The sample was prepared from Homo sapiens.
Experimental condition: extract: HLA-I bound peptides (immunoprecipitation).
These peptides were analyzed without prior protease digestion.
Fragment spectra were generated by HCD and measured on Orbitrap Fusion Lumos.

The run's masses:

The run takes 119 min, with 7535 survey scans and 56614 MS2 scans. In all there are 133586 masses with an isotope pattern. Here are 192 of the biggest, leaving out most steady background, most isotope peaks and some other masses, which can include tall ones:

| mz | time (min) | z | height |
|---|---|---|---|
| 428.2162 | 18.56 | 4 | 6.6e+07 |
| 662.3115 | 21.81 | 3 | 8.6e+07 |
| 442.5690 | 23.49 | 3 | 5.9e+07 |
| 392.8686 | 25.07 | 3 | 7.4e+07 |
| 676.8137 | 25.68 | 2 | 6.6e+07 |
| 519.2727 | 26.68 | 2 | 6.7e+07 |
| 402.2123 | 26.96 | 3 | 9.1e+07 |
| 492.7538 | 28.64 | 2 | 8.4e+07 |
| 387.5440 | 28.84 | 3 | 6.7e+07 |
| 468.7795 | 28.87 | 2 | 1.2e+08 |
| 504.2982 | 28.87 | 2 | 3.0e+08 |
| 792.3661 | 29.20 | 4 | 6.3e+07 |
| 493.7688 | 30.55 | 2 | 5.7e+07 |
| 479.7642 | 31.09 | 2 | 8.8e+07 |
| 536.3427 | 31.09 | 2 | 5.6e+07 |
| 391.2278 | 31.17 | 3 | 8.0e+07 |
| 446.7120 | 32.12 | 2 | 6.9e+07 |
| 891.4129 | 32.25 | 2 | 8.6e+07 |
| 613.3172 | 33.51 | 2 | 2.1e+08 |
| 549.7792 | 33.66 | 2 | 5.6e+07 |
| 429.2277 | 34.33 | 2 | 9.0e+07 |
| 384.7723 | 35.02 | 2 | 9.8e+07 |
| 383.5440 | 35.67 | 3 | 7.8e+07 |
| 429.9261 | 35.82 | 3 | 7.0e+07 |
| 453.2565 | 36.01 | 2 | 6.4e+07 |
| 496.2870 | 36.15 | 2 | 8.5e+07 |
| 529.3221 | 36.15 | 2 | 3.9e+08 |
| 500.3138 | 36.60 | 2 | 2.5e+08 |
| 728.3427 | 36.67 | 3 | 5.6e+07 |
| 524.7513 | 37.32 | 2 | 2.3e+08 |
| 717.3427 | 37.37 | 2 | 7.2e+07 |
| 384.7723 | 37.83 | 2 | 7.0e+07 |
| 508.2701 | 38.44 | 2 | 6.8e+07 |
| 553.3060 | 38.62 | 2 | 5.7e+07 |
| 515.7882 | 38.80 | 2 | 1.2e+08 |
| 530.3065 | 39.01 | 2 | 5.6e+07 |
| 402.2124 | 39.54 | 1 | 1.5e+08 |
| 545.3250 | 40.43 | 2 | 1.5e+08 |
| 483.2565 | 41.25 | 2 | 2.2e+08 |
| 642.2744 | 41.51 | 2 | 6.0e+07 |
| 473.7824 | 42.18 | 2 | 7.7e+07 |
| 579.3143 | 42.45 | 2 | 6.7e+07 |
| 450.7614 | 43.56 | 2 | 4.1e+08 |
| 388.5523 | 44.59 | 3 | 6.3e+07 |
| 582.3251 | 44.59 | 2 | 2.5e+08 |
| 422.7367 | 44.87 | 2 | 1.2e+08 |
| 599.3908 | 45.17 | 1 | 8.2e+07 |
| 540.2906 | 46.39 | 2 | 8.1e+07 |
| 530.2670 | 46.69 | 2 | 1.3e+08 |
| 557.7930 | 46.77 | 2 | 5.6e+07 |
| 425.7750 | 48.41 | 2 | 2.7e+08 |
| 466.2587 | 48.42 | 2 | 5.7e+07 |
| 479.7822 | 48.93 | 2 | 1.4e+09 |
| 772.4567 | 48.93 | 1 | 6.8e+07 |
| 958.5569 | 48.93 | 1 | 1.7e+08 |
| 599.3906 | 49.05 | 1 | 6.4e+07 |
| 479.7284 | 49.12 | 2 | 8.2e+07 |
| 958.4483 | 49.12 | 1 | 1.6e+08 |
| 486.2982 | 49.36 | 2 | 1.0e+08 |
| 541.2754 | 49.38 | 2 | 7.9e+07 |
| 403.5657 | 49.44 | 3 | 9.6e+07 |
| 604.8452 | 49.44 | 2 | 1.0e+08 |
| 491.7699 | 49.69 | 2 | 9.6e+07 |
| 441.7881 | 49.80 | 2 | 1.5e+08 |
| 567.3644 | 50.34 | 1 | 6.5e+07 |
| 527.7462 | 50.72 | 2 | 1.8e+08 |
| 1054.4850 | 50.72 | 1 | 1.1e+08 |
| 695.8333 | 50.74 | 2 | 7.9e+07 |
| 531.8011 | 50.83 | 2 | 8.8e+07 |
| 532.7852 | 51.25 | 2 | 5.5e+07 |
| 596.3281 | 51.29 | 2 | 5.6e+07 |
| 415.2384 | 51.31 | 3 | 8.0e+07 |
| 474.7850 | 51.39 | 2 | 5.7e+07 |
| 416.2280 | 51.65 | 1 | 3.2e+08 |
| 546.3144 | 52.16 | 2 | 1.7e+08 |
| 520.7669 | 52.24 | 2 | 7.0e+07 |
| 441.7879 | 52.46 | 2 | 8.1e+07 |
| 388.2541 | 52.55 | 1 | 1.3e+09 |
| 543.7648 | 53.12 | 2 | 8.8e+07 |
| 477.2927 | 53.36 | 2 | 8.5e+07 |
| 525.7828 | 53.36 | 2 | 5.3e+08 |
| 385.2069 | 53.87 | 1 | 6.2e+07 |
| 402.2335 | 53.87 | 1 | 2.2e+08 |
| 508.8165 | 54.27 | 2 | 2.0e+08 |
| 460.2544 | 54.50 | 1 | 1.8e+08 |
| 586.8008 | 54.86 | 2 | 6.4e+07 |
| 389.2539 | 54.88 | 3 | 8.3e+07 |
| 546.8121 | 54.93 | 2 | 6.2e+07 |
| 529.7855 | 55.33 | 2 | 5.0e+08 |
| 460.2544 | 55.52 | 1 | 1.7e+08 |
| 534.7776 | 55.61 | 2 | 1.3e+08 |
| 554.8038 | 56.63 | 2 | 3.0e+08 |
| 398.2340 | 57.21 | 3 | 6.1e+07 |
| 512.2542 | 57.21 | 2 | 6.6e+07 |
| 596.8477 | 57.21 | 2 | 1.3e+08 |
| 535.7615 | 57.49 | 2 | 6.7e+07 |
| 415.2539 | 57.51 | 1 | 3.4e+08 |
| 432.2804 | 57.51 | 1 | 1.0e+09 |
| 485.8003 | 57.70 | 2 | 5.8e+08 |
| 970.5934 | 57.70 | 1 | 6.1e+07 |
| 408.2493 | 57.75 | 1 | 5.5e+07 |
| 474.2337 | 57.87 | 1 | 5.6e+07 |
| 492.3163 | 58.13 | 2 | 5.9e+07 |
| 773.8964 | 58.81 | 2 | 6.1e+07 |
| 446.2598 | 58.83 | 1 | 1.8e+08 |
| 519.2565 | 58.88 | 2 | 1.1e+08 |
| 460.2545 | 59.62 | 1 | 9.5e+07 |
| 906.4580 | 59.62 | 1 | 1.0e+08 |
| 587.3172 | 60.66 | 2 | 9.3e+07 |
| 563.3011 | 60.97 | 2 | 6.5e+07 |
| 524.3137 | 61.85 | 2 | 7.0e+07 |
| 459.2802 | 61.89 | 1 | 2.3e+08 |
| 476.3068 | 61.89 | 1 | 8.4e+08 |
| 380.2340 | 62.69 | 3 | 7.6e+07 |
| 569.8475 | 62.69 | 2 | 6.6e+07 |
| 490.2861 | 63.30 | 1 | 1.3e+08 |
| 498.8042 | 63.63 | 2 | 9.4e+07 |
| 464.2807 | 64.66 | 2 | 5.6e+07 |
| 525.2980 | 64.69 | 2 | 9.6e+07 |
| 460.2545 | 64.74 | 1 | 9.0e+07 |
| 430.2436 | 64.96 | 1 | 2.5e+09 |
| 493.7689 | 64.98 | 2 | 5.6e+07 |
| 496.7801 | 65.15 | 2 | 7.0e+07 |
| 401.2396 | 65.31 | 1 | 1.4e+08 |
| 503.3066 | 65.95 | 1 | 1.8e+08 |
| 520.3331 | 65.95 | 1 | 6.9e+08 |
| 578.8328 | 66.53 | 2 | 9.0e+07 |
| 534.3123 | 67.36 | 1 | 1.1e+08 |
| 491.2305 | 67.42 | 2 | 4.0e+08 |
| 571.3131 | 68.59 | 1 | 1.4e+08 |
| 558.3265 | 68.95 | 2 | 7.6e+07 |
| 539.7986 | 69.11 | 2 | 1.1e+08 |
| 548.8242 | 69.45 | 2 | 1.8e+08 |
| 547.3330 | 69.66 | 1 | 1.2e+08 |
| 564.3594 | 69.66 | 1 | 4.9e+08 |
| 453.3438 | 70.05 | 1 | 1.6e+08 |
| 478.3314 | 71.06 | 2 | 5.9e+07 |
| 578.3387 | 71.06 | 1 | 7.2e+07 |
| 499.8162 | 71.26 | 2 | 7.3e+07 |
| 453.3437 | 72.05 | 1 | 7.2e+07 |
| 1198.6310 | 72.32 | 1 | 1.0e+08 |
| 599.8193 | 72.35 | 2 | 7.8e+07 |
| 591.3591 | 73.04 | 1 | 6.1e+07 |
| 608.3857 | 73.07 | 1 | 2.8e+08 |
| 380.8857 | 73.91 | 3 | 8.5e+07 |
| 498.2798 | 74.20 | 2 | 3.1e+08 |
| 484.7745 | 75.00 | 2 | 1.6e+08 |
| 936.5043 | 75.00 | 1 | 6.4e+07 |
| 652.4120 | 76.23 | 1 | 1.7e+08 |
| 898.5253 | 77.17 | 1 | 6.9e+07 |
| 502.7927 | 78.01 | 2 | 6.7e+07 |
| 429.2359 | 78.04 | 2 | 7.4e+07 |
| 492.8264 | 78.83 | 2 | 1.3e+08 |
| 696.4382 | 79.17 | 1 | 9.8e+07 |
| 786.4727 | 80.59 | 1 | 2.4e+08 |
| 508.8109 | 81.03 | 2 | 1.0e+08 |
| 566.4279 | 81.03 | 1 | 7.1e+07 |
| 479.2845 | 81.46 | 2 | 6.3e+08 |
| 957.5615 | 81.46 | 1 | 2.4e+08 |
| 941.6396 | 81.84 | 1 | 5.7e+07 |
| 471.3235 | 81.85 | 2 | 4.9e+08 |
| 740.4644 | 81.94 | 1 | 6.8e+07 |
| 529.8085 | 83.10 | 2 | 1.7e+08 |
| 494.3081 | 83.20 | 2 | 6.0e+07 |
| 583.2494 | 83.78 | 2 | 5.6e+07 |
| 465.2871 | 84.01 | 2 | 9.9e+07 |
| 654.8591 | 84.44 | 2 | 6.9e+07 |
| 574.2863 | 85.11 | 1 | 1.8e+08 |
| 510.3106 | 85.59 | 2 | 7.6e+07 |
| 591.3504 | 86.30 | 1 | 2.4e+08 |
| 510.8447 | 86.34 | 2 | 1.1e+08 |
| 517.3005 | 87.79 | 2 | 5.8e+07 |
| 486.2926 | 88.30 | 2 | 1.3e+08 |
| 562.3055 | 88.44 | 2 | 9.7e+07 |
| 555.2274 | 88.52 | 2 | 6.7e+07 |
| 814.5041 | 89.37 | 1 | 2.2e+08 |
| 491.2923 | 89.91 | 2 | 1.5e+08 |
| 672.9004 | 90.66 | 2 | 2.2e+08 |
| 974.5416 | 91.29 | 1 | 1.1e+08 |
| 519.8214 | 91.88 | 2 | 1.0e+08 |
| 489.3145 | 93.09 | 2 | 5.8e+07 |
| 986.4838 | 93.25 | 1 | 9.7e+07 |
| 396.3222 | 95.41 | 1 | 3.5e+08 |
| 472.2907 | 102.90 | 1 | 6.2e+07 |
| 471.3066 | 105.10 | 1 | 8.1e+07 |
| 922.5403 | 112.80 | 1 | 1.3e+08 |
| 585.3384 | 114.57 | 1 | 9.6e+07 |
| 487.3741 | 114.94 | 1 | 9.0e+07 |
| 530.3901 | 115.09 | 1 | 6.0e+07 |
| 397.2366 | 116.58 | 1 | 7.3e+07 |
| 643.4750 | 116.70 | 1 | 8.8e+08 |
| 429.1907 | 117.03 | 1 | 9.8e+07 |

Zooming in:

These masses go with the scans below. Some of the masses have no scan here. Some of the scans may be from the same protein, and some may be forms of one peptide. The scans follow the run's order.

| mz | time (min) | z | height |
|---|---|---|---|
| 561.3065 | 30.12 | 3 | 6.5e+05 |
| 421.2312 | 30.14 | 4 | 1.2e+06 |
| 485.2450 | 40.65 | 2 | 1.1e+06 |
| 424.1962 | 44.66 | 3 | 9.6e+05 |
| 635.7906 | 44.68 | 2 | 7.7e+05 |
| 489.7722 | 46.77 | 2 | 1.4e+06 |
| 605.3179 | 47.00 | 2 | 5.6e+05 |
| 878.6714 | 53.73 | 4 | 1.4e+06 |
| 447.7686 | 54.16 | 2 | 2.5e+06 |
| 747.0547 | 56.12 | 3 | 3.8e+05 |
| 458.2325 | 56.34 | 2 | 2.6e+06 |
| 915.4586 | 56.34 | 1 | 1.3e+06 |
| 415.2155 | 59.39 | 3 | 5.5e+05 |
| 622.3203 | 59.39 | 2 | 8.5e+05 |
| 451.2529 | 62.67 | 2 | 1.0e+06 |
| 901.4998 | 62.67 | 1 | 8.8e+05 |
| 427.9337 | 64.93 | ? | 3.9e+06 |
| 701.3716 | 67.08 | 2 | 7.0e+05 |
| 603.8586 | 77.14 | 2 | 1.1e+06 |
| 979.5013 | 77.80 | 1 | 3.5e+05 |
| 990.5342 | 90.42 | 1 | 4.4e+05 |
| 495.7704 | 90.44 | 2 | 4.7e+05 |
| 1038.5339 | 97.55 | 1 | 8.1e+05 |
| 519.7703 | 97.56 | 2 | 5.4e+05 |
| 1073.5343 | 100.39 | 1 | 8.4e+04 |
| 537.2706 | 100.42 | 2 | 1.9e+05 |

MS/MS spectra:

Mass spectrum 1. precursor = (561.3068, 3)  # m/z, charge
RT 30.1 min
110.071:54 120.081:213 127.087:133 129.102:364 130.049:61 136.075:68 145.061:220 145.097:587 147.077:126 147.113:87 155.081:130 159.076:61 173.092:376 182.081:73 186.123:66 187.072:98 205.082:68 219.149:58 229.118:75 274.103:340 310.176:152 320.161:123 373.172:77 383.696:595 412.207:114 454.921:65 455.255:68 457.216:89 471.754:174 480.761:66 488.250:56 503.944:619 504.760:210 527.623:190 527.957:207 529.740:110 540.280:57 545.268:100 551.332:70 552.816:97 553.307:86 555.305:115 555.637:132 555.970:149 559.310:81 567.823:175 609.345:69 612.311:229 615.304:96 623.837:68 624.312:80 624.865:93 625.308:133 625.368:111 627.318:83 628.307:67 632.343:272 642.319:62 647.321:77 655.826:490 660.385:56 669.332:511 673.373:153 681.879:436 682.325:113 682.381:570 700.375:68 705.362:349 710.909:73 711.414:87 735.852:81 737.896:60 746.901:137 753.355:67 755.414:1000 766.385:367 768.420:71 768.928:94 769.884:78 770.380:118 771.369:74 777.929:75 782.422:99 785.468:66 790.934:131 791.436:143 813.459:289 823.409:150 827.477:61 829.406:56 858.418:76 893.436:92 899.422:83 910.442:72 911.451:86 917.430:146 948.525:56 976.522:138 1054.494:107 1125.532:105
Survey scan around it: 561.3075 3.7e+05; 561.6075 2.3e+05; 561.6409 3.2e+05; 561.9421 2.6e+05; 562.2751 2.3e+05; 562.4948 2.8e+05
Peak labels:
mz,ion
147.077,y1 +Q
567.823,y9(2+)
632.343,y10(2+) +E
681.879,y11(2+) +V
454.921,y11(3+)
755.414,y12(2+) +F
503.944,y12(3+)
790.934,y13(2+) +A
527.623,y13(3+)
173.092,b2 +TA
320.161,b3 +F
710.909,b12(2+)
768.420,b13(2+) +D
130.049,y1-NH3
373.172,y3-NH3
559.310,y9-NH3(2+)
623.837,y10-NH3(2+)
746.901,y12-NH3(2+)
782.422,y13-NH3(2+)
155.081,b2-H2O
145.097,a2
555.305,precursor-H2O(3+)
120.081,imm(F)
455.255,y11(3+) iso1
527.957,y13(3+) iso1
555.637,precursor-H2O(3+) iso1
555.970,precursor-H2O(3+) iso2
682.381,y11(2+) iso1
711.414,b12(2+) iso1
768.928,b13(2+) iso1
791.436,y13(2+) iso1
Call: TAFVEKRKANFKDQ
Assignment confidence: secure
Source protein: Enoyl-CoA hydratase, mitochondrial (ECHS1, P30084)

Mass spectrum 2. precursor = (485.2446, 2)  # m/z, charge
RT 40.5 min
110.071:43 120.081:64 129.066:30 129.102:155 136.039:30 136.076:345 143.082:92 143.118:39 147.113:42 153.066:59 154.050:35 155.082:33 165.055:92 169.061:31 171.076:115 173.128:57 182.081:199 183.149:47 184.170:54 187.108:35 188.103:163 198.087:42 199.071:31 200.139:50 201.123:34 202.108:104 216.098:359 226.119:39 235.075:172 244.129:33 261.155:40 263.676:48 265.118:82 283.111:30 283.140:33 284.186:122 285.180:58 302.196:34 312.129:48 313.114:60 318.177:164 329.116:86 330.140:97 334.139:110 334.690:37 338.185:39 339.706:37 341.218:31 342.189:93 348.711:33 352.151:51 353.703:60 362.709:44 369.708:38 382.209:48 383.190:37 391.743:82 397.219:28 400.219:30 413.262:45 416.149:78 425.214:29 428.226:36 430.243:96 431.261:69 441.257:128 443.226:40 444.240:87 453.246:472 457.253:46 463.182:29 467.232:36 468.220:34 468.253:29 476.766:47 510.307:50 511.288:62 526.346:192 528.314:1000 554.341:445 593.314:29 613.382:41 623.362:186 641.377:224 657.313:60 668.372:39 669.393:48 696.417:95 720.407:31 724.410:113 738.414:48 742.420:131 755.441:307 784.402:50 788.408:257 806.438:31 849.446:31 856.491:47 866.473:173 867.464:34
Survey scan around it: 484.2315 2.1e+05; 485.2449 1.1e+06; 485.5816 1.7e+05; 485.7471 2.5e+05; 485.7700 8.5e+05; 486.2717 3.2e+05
Peak labels:
mz,ion
182.081,y1 +Y
329.116,y2 +M[Oxidation]
416.149,y3 +S
784.402,y6 +RVI
342.189,b3 +GQR
441.257,b4 +V
554.341,b5 +I
641.377,b6 +S
788.408,b7 +M[Oxidation]
265.118,y2-CH4SO
352.151,y3-CH4SO
720.407,y6-CH4SO
169.061,b2-NH3
623.362,b6-H2O
724.410,b7-CH4SO
413.262,a4
526.346,a5
613.382,a6
453.246,precursor-CH4SO(2+)
136.076,imm(Y)
Call: GQRVISM[Oxidation]Y
Assignment confidence: secure
Source protein: Stalled ribosome sensor GCN1 (GCN1, Q92616)
Likely also present: NTNIPIGNK (2+), giving y1 147.113, b2 216.098, y2 261.155, y3 318.177, b3 330.140, y4 431.261, b4 443.226, y5 528.314, y7 755.441, y8 856.491

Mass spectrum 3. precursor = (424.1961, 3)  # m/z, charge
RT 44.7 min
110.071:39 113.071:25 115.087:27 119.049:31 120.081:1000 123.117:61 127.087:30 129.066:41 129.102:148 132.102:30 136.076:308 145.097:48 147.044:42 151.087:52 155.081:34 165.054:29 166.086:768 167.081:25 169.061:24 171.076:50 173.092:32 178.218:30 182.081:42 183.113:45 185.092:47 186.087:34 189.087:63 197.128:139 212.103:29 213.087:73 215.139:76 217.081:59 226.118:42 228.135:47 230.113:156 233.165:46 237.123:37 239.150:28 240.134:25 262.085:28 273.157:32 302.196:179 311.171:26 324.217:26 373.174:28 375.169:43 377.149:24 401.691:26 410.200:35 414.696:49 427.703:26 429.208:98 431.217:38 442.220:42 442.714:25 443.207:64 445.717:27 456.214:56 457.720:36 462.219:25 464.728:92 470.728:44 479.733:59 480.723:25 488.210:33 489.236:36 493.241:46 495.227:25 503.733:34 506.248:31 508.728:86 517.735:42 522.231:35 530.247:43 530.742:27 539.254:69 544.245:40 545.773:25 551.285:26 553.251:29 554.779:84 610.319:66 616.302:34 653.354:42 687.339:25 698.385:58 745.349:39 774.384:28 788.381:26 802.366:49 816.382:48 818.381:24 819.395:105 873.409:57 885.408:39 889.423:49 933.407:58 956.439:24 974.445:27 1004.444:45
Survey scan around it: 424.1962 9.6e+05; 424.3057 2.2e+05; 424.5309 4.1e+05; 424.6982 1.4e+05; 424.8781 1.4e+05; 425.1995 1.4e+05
Peak labels:
mz,ion
166.086,y1 +F
237.123,y2 +A
217.081,b2 +TD
488.210,b4 +DR
616.302,b5 +K
745.349,b6 +E
373.174,b6(2+)
802.366,b7 +G
401.691,b7(2+)
933.407,b8 +M
517.735,b9(2+) +T
553.251,b10(2+) +A
508.728,b9-H2O(2+)
544.245,b10-H2O(2+)
189.087,a2
120.081,imm(F)
Call: TDDRKEGMTAF
Assignment confidence: secure
Source protein: Enoyl-CoA hydratase, mitochondrial (ECHS1, P30084)

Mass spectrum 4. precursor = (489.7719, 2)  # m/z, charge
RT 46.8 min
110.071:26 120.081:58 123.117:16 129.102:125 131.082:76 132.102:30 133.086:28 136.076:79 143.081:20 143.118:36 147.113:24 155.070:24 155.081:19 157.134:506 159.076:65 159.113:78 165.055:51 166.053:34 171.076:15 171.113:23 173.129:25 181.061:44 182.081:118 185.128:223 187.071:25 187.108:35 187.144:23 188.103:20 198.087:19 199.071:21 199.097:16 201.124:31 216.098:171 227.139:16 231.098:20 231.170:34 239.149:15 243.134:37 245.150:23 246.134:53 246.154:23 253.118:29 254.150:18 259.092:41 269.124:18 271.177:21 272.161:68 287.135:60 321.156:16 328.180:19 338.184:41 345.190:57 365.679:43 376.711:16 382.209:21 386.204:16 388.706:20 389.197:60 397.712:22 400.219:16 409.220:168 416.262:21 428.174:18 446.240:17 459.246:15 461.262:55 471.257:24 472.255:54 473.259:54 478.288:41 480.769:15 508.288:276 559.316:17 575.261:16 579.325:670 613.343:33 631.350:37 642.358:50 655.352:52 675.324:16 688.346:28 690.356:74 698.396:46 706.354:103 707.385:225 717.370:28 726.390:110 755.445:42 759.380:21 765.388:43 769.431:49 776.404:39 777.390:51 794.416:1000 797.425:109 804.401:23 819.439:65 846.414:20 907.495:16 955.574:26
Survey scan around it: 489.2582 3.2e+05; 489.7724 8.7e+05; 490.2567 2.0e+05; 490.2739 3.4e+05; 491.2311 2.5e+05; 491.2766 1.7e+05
Peak labels:
mz,ion
182.081,y1 +Y
338.184,y2 +R
409.220,y3 +A
508.288,y4 +V
579.325,y5 +A
707.385,y6 +Q
794.416,y7 +S
397.712,y7(2+)
907.495,y8 +L
185.128,b2 +AL
272.161,b3 +S
400.219,b4 +Q
471.257,b5 +A
321.156,y2-NH3
246.134,y4-NH3(2+)
690.356,y6-NH3
776.404,y7-H2O
777.390,y7-NH3
388.706,y7-H2O(2+)
389.197,y7-NH3(2+)
254.150,b3-H2O
382.209,b4-H2O
157.134,a2
480.769,precursor-H2O(2+)
143.118,AV-CO internal
171.113,AV internal
173.129,LS-CO internal
188.103,SQ-CO internal
198.087,SQ-H2O internal
201.124,LS internal
216.098,SQ internal
269.124,SQA-H2O internal
287.135,SQA internal
386.204,SQAV internal
136.076,imm(Y)
Call: ALSQAVARY
Assignment confidence: secure
Source protein: Stalled ribosome sensor GCN1 (GCN1, Q92616)

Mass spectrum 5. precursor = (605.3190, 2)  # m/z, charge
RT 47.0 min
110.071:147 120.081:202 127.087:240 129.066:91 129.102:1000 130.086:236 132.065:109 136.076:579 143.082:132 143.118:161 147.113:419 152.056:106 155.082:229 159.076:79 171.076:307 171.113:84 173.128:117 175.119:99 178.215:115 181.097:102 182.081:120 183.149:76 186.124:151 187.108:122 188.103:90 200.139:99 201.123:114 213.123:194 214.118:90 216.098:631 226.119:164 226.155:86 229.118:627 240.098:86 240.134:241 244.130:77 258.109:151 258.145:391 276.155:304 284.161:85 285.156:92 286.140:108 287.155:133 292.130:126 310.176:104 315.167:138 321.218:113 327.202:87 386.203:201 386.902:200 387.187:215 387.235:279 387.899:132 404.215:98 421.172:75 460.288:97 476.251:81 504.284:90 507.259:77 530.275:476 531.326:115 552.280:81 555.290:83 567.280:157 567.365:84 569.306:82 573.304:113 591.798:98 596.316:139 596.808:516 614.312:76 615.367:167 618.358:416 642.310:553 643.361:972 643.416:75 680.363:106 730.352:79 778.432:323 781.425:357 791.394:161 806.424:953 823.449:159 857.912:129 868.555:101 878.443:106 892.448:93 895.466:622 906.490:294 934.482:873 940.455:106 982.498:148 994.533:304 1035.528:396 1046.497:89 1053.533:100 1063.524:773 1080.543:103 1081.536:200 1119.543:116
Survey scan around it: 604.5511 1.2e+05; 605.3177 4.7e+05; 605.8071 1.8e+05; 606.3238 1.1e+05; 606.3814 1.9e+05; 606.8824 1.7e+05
Peak labels:
mz,ion
147.113,y1 +K
276.155,y2 +E
404.215,y3 +Q
567.280,y4 +Y
680.363,y5 +I
940.455,y7 +ME
1053.533,y8 +L
530.275,b4
643.361,b5 +I
806.424,b6 +Y
934.482,b7 +Q
1063.524,b8 +E
129.102,y1-H2O
130.086,y1-NH3
258.145,y2-H2O
386.203,y3-H2O
387.187,y3-NH3
791.394,y6-H2O
1035.528,y8-H2O
1046.497,b8-NH3
615.367,a5
778.432,a6
906.490,a7
596.316,precursor-H2O(2+)
596.808,precursor-NH3(2+)
421.172,YQE internal
136.076,imm(Y)
Call: RLMEIYQEK
Assignment confidence: secure
Source protein: Stalled ribosome sensor GCN1 (GCN1, Q92616)

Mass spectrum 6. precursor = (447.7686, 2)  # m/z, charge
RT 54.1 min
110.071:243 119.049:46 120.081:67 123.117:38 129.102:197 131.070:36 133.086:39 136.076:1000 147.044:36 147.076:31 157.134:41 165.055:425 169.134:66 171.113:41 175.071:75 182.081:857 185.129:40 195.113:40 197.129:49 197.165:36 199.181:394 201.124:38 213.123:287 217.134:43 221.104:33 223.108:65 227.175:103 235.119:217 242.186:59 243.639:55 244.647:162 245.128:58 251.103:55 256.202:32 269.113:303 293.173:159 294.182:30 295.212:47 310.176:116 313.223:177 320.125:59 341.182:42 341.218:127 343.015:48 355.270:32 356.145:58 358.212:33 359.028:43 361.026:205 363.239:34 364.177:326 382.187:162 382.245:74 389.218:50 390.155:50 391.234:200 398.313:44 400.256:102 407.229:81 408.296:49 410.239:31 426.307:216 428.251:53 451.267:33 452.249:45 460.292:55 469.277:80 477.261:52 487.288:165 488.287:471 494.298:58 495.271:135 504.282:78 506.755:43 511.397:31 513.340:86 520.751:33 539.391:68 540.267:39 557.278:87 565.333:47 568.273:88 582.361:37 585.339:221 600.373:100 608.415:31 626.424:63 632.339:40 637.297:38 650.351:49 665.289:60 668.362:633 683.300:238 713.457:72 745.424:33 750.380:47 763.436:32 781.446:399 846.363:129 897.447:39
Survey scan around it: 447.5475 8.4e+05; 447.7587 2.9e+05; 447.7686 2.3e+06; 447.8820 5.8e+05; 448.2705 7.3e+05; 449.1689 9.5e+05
Peak labels:
mz,ion
182.081,y1 +Y
269.113,y2 +S
356.145,y3 +S
540.267,y5 +AI
668.362,y6 +K
781.446,y7 +L
227.175,b2 +IL
355.270,b3 +K
426.307,b4 +A
539.391,b5 +I
626.424,b6 +S
713.457,b7 +S
251.103,y2-H2O
650.351,y6-H2O
763.436,y7-H2O
408.296,b4-H2O
608.415,b6-H2O
199.181,a2
398.313,a4
511.397,a5
313.223,LKA internal
400.256,KAIS internal
136.076,imm(Y)
Call: ILKAISSY
Assignment confidence: secure
Source protein: Core histone macro-H2A.1 (MACROH2A1, O75367)

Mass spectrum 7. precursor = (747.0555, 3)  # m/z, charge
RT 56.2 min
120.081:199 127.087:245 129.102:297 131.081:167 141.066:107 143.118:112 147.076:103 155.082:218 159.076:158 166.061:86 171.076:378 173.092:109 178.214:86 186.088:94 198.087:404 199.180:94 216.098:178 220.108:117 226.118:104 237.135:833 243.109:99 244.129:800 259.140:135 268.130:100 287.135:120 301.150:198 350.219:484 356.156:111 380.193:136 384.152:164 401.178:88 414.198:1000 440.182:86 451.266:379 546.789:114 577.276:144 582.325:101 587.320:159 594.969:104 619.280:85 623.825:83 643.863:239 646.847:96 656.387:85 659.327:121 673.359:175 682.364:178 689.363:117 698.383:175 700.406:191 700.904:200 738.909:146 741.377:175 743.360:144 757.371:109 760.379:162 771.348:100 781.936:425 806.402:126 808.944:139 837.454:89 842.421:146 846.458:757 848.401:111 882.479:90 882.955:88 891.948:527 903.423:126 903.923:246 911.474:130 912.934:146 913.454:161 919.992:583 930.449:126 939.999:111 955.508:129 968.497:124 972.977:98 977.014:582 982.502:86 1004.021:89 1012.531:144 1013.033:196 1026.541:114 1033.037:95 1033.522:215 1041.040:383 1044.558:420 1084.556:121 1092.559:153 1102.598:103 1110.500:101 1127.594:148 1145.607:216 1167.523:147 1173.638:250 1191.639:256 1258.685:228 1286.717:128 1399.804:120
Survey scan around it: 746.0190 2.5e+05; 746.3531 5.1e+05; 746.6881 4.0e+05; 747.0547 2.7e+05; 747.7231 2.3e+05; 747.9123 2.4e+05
Peak labels:
mz,ion
689.363,y7
1102.598,y10 +EKR
1173.638,y11 +A
587.320,y11(2+)
1286.717,y12 +I
643.863,y12(2+)
1399.804,y13 +I
700.406,y13(2+)
781.936,y14(2+) +Y
846.458,y15(2+) +E
919.992,y16(2+) +F
977.014,y17(2+) +N
1012.531,y18(2+) +A
1041.040,y19(2+) +G
1084.556,y20(2+) +S
159.076,b2 +AS
216.098,b3 +G
287.135,b4 +A
401.178,b5 +N
982.502,b18(2+)
837.454,y15-H2O(2+)
911.474,y16-NH3(2+)
968.497,y17-NH3(2+)
1004.021,y18-NH3(2+)
141.066,b2-H2O
198.087,b3-H2O
384.152,b5-NH3
131.081,a2
259.140,a4
741.377,precursor-NH3(3+)
243.109,GAN internal
440.182,FEY internal
120.081,imm(F)
700.904,y13(2+) iso1
1013.033,y18(2+) iso1
Call: ASGANFEYIIAEKRGKNNTVG
Assignment confidence: secure
Source protein: Enoyl-CoA hydratase, mitochondrial (ECHS1, P30084)
Likely also present: VHLTPEEKSAVTAL (2+), giving b2 237.135, b3 350.219, b4 451.266, b7 806.402, y10 1044.558, y11 1145.607, b11 1191.639, y12 1258.685

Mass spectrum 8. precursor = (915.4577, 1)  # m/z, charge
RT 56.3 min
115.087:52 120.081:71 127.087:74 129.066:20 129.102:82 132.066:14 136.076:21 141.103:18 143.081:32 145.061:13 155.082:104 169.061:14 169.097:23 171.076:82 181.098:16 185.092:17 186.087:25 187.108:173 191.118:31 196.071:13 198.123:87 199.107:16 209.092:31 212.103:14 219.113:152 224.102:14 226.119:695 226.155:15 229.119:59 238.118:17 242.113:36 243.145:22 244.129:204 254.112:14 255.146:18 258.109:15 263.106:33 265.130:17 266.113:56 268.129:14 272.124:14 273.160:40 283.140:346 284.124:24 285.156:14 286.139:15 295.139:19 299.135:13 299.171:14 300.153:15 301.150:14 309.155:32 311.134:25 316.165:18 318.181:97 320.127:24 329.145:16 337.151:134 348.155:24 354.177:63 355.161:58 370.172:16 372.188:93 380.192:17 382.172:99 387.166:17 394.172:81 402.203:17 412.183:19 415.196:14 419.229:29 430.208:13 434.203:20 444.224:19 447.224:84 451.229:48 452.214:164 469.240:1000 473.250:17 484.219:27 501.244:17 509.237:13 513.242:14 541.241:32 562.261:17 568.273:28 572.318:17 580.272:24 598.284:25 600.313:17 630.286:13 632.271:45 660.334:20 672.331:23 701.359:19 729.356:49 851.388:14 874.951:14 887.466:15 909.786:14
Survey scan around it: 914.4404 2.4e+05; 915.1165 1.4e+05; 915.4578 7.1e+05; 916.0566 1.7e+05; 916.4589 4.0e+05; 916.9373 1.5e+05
Peak labels:
mz,ion
187.108,y2 +PA
244.129,y3 +G
372.188,y4 +Q
469.240,y5 +P
598.284,y6 +E
219.113,b2 +FA
318.181,b3 +V
447.224,b4 +E
672.331,b6 +PQ
729.356,b7 +G
169.097,y2-H2O
226.119,y3-H2O
354.177,y4-H2O
355.161,y4-NH3
452.214,y5-NH3
580.272,y6-H2O
191.118,a2
419.229,a4
701.359,a7
283.140,PQG internal
300.153,AVE internal
380.192,PQGP internal
412.183,EPQG internal
120.081,imm(F)
Call: FAVEPQGPA
Assignment confidence: secure
Source protein: Nucleoporin NUP35 (NUP35, Q8NFH5)

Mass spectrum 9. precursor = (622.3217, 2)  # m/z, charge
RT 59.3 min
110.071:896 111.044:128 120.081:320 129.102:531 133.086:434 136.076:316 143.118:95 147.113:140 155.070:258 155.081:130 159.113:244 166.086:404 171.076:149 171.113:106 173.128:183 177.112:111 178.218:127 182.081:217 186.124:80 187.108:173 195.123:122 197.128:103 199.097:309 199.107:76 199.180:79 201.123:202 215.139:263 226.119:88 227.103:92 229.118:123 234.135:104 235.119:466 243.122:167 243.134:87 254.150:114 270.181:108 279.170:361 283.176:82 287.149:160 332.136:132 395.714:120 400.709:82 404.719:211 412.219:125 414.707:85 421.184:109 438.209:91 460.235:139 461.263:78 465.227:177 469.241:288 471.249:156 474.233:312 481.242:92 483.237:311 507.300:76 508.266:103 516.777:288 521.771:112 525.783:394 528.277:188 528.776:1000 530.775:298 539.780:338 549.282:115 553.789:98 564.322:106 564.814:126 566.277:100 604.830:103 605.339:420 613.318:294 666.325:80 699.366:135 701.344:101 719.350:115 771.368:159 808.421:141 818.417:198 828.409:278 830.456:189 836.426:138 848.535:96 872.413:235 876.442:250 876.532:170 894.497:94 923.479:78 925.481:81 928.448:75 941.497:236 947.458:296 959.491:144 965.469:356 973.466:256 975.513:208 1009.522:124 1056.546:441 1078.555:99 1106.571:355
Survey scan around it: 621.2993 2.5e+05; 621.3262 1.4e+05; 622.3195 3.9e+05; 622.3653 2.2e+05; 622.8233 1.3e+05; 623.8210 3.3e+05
Peak labels:
mz,ion
166.086,y1 +F
279.170,y2 +L
894.497,y8
1009.522,y9 +D
1106.571,y10 +P
553.789,y10(2+)
235.119,b2 +HP
421.184,b4 +DA
549.282,b5 +K
836.426,b8 +STV
965.469,b9 +E
483.237,b9(2+)
1078.555,b10 +L
539.780,b10(2+)
332.136,b3-H2O
719.350,b7-H2O
818.417,b8-H2O
947.458,b9-H2O
474.233,b9-H2O(2+)
530.775,b10-H2O(2+)
613.318,precursor-H2O(2+)
412.219,PDAK internal
110.071,imm(H)
120.081,imm(F)
Call: HPDAKSTVELF
Assignment confidence: secure
Source protein: Serum paraoxonase/arylesterase 1 (PON1, P27169)

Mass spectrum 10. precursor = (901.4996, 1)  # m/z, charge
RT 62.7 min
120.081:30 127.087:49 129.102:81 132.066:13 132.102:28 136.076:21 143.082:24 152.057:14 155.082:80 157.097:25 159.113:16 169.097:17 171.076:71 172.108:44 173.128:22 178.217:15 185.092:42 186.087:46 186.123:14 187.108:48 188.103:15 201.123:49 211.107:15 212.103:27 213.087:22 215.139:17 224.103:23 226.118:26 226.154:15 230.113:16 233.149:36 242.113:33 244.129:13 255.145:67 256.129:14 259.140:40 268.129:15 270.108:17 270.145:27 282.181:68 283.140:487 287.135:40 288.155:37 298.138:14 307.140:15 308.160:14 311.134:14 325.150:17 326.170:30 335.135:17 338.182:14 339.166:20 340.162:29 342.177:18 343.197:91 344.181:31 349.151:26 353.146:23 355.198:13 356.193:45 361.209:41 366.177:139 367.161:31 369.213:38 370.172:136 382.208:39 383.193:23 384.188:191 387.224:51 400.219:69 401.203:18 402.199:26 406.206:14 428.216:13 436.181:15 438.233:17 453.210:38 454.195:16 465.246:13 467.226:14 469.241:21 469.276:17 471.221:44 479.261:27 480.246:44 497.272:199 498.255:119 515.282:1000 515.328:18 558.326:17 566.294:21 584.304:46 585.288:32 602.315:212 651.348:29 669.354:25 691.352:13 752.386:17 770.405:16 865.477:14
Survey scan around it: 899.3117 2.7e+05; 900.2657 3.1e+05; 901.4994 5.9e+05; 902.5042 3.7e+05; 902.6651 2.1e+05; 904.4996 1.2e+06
Peak labels:
mz,ion
132.102,y1 +L
233.149,y2 +T
361.209,y3 +Q
515.282,y5 +PG
602.315,y6 +S
187.108,b2 +VS
387.224,b4 +IS
669.354,b7 +PGQ
770.405,b8 +T
215.139,y2-H2O
343.197,y3-H2O
400.219,y4-H2O
401.203,y4-NH3
497.272,y5-H2O
498.255,y5-NH3
584.304,y6-H2O
585.288,y6-NH3
369.213,b4-H2O
651.348,b7-H2O
159.113,a2
224.103,SPG-H2O internal
242.113,SPG internal
270.145,SIS-H2O internal
283.140,PGQ internal
287.135,GQT internal
288.155,SIS internal
355.198,ISPG internal
370.172,SPGQ internal
384.188,PGQT internal
Call: VSISPGQTL
Assignment confidence: secure
Source protein: Bile salt export pump (ABCB11, O95342)

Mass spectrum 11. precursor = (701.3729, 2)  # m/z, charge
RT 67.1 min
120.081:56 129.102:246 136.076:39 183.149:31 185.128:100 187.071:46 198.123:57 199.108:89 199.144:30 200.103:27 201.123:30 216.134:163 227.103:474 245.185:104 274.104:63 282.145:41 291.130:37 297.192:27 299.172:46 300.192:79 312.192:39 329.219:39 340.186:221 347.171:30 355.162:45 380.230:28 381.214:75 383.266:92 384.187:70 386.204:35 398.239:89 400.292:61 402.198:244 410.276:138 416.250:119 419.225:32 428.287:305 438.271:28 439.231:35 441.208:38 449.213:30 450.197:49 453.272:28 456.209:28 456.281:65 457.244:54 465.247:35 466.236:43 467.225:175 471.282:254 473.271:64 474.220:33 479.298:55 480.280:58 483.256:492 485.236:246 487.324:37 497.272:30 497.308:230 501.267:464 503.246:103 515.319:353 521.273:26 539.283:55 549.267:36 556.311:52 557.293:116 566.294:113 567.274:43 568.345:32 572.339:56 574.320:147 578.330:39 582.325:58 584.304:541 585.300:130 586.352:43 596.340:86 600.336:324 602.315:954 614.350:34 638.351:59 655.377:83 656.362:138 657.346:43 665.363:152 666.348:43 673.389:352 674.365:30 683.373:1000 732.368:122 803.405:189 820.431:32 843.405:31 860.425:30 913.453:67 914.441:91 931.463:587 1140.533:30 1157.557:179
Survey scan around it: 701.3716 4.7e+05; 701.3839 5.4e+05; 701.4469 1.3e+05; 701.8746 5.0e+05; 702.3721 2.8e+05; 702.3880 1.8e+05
Peak labels:
mz,ion
245.185,y2 +IL
471.282,y4 +PE
386.204,b4
457.244,b5 +A
585.300,b6 +Q
732.368,b7 +F
803.405,b8 +A
931.463,b9 +Q
466.236,b9(2+)
1157.557,b11 +PE
453.272,y4-H2O
657.346,y12-NH3(2+)
439.231,b5-H2O
913.453,b9-H2O
914.441,b9-NH3
1140.533,b11-NH3
120.081,imm(F)
Call: AGEKAQFAQPEIL
Assignment confidence: secure
Source protein: Enoyl-CoA hydratase, mitochondrial (ECHS1, P30084)

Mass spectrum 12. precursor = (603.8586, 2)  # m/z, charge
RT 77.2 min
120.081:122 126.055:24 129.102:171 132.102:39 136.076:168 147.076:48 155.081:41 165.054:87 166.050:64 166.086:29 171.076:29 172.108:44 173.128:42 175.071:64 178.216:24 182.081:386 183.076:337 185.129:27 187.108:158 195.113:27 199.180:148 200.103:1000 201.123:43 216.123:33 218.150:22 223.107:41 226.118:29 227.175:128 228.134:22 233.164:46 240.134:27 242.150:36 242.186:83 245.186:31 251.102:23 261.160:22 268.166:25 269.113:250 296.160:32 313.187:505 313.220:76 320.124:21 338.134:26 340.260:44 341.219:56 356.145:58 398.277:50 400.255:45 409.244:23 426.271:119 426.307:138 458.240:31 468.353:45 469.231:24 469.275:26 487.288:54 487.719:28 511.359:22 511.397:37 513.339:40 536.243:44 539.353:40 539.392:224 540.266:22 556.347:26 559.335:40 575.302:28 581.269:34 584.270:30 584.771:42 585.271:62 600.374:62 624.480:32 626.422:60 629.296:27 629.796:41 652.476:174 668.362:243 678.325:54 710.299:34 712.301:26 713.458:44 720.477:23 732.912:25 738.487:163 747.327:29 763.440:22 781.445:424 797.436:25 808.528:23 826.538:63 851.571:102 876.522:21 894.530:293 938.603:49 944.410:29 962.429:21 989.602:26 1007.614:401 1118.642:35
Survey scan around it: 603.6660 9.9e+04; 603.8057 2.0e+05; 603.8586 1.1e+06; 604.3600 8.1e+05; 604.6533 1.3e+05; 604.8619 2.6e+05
Against scan 6, the neutral mass is about 312.18 Da heavier. The peaks in common include that scan's y1, y2, y3, y5, y6 and y7. Moved by the same mass: scan 6's b2 to 539.353 (b5 here), b4 to 738.487 (b7 here), b5 to 851.571 (b8 here), b6 to 938.603 (b9 here).
Peak labels:
mz,ion
182.081,y1 +Y
269.113,y2 +S
356.145,y3 +S
469.231,y4 +I
540.266,y5 +A
668.362,y6 +K
781.445,y7 +L
894.530,y8 +I
1007.614,y9 +L
200.103,b2 +AQ
313.187,b3 +L
426.271,b4 +I
539.353,b5 +L
738.487,b7 +KA
851.571,b8 +I
938.603,b9 +S
251.102,y2-H2O
338.134,y3-H2O
763.440,y7-H2O
876.522,y8-H2O
989.602,y9-H2O
1118.642,y10-NH3
559.335,y10-H2O(2+)
183.076,b2-NH3
296.160,b3-NH3
409.244,b4-NH3
720.477,b7-H2O
172.108,a2
398.277,a4
511.359,a5
147.076,SS-CO internal
173.128,IS-CO internal
175.071,SS internal
185.129,AI internal
199.180,LI-CO internal
201.123,IS internal
227.175,LI internal
242.150,QL internal
242.186,LK internal
340.260,LIL internal
400.255,KAIS internal
426.307,ILKA internal
468.353,LILK internal
136.076,imm(Y)
Call: AQLILKAISSY
Assignment confidence: secure
Source protein: Core histone macro-H2A.1 (MACROH2A1, O75367)

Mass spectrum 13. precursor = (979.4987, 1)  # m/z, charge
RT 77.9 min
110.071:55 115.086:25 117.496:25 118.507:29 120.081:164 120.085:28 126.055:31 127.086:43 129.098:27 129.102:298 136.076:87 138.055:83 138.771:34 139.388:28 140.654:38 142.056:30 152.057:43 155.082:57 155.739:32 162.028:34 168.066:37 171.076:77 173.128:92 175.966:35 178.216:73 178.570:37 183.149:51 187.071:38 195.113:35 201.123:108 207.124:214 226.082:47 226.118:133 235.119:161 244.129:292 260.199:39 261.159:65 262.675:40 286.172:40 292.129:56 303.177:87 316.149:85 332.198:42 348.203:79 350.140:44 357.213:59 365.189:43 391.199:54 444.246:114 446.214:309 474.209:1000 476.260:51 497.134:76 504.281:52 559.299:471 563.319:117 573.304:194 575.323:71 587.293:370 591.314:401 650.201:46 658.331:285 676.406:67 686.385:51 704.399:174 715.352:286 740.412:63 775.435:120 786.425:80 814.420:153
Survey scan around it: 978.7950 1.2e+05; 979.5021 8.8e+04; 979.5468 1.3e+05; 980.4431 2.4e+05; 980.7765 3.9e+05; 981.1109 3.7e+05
Peak labels:
mz,ion
740.412,y7
474.209,b4
587.293,b5 +I
658.331,b6 +A
715.352,b7 +G
814.420,b8 +V
446.214,a4
559.299,a5
786.425,a8
348.203,PHI internal
476.260,QPHI internal
110.071,imm(H)
120.081,imm(F)
Call: [Gln->pyro-Glu]-QQPHIAGVF
Assignment confidence: secure
Source protein: Pumilio homolog 2 (PUM2, Q8TB72)

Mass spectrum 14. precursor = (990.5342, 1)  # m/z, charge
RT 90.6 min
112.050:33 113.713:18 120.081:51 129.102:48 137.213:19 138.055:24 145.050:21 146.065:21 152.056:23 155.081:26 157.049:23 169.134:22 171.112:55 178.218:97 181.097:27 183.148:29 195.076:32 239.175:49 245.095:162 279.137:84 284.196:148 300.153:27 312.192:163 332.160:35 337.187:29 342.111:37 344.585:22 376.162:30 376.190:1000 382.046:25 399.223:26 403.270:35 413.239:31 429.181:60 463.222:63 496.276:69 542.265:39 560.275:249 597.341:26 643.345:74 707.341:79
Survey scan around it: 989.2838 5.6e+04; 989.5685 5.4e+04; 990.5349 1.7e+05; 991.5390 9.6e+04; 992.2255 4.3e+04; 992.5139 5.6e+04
Peak labels:
mz,ion
279.137,y2 +M[Oxidation]L
376.190,y3 +P
463.222,y4 +S
560.275,y5 +P
707.341,y6 +F
171.112,b2 +VA
284.196,b3 +I
312.192,y3-CH4SO
399.223,y4-CH4SO
496.276,y5-CH4SO
542.265,y5-H2O
643.345,y6-CH4SO
597.341,b6-H2O
245.095,PM[Oxidation] internal
332.160,FPS internal
429.181,PSPM[Oxidation] internal
120.081,imm(F)
Call: VAIFPSPM[Oxidation]L
Assignment confidence: secure
Source protein: Bifunctional 3'-phosphoadenosine 5'-phosphosulfate synthase 2 (PAPSS2, O95340)

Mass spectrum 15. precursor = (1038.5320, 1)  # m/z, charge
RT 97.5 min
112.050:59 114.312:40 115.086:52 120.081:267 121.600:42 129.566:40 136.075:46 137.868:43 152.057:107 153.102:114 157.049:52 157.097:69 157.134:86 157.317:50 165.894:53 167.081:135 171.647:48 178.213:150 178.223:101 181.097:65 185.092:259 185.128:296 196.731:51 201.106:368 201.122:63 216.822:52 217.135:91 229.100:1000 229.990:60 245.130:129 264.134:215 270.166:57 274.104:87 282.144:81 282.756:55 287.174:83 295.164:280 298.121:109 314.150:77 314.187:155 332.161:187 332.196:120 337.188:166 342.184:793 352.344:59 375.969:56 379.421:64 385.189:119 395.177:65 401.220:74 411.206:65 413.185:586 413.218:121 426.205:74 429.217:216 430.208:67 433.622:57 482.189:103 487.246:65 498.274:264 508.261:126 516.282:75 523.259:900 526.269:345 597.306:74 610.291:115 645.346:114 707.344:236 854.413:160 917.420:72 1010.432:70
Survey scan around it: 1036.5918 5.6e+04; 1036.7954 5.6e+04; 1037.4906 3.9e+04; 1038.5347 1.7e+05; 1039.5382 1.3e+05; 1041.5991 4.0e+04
Peak labels:
mz,ion
295.164,y2 +LY
426.205,y3 +M
523.259,y4 +P
610.291,y5 +S
707.344,y6 +P
854.413,y7 +F
185.128,b2 +AI
332.196,b3 +F
516.282,b5 +PS
498.274,b5-H2O
157.134,a2
264.134,PSP-H2O internal
282.144,PSP internal
314.150,FPS-H2O internal
332.161,FPS internal
342.184,PML internal
413.185,PSPM internal
429.217,FPSP internal
526.269,PSPML internal
120.081,imm(F)
136.075,imm(Y)
Call: AIFPSPMLY
Assignment confidence: secure
Source protein: Bifunctional 3'-phosphoadenosine 5'-phosphosulfate synthase 2 (PAPSS2, O95340)

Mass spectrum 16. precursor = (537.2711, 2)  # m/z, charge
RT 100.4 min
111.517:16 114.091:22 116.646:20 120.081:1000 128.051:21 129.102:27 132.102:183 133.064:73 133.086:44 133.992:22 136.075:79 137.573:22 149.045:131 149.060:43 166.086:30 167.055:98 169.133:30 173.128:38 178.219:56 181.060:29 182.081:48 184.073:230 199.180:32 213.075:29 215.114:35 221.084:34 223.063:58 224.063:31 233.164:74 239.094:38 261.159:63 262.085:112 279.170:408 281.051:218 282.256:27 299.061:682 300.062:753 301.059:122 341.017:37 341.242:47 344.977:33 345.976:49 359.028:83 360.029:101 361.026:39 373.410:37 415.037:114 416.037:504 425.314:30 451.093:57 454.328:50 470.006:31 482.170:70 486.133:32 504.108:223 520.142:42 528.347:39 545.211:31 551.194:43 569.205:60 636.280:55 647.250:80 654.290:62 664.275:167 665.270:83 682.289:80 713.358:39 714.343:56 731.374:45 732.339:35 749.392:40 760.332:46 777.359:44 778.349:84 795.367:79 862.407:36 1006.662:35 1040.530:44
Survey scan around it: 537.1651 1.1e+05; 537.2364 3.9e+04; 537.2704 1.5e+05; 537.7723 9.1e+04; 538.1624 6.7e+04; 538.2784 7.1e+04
Peak labels:
mz,ion
132.102,y1 +L
279.170,y2 +F
262.085,b2 +NM[Oxidation]
482.170,b4 +YG
569.205,b5 +S
682.289,b6 +I
795.367,b7 +L
114.091,y1-H2O
261.159,y2-H2O
551.194,b5-H2O
664.275,b6-H2O
665.270,b6-NH3
731.374,b7-CH4SO
777.359,b7-H2O
778.349,b7-NH3
654.290,a6
120.081,imm(F)
136.075,imm(Y)
Call: NM[Oxidation]YGSILFL
Assignment confidence: secure
Source protein: Lysophosphatidic acid receptor 6 (LPAR6, P43657)

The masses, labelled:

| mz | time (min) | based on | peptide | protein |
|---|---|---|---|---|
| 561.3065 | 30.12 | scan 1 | TAFVEKRKANFKDQ | ECHS1 |
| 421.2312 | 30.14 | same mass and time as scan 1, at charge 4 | TAFVEKRKANFKDQ | ECHS1 |
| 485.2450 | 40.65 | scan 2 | GQRVISM[Oxidation]Y | GCN1 |
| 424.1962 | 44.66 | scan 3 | TDDRKEGMTAF | ECHS1 |
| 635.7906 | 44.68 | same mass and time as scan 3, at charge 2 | TDDRKEGMTAF | ECHS1 |
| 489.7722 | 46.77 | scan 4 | ALSQAVARY | GCN1 |
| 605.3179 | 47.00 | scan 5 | RLMEIYQEK | GCN1 |
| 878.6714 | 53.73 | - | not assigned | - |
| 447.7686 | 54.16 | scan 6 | ILKAISSY | MACROH2A1 |
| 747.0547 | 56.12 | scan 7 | ASGANFEYIIAEKRGKNNTVG | ECHS1 |
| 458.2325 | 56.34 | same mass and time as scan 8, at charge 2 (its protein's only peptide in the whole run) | FAVEPQGPA | NUP35 (rests on one peptide) |
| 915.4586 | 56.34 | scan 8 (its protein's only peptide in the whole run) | FAVEPQGPA | NUP35 (rests on one peptide) |
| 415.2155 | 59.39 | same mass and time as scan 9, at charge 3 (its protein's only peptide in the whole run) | HPDAKSTVELF | PON1 (rests on one peptide) |
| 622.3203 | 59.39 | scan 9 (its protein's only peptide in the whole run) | HPDAKSTVELF | PON1 (rests on one peptide) |
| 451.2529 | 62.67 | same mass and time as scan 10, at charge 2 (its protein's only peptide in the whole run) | VSISPGQTL | ABCB11 (rests on one peptide) |
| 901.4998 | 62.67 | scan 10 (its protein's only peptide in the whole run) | VSISPGQTL | ABCB11 (rests on one peptide) |
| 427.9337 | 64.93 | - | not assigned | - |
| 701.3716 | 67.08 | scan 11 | AGEKAQFAQPEIL | ECHS1 |
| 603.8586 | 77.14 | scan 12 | AQLILKAISSY | MACROH2A1 |
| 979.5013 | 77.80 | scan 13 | [Gln->pyro-Glu]-QQPHIAGVF | PUM2 |
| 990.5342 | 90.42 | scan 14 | VAIFPSPM[Oxidation]L | PAPSS2 |
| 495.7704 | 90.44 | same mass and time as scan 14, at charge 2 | VAIFPSPM[Oxidation]L | PAPSS2 |
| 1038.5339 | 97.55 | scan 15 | AIFPSPMLY | PAPSS2 |
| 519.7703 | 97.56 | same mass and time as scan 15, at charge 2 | AIFPSPMLY | PAPSS2 |
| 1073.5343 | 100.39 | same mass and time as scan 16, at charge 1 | NM[Oxidation]YGSILFL | LPAR6 |
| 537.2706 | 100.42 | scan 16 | NM[Oxidation]YGSILFL | LPAR6 |

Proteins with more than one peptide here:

- Scans 1, 3, 7 and 11: 4 peptides of Enoyl-CoA hydratase, mitochondrial (ECHS1, P30084). These scans cover residues 28-48, 154-166 and 269-290 of its 290 residues.
- Scans 2, 4 and 5: 3 peptides of Stalled ribosome sensor GCN1 (GCN1, Q92616). These scans cover residues 1182-1190, 1200-1208 and 1801-1808 of its 2671 residues.
- Scans 6 and 12: 2 peptides of Core histone macro-H2A.1 (MACROH2A1, O75367). These scans cover residues 324-334 of its 369 residues.
- Scans 14 and 15: 2 peptides of Bifunctional 3'-phosphoadenosine 5'-phosphosulfate synthase 2 (PAPSS2, O95340). These scans cover residues 478-487 of its 614 residues.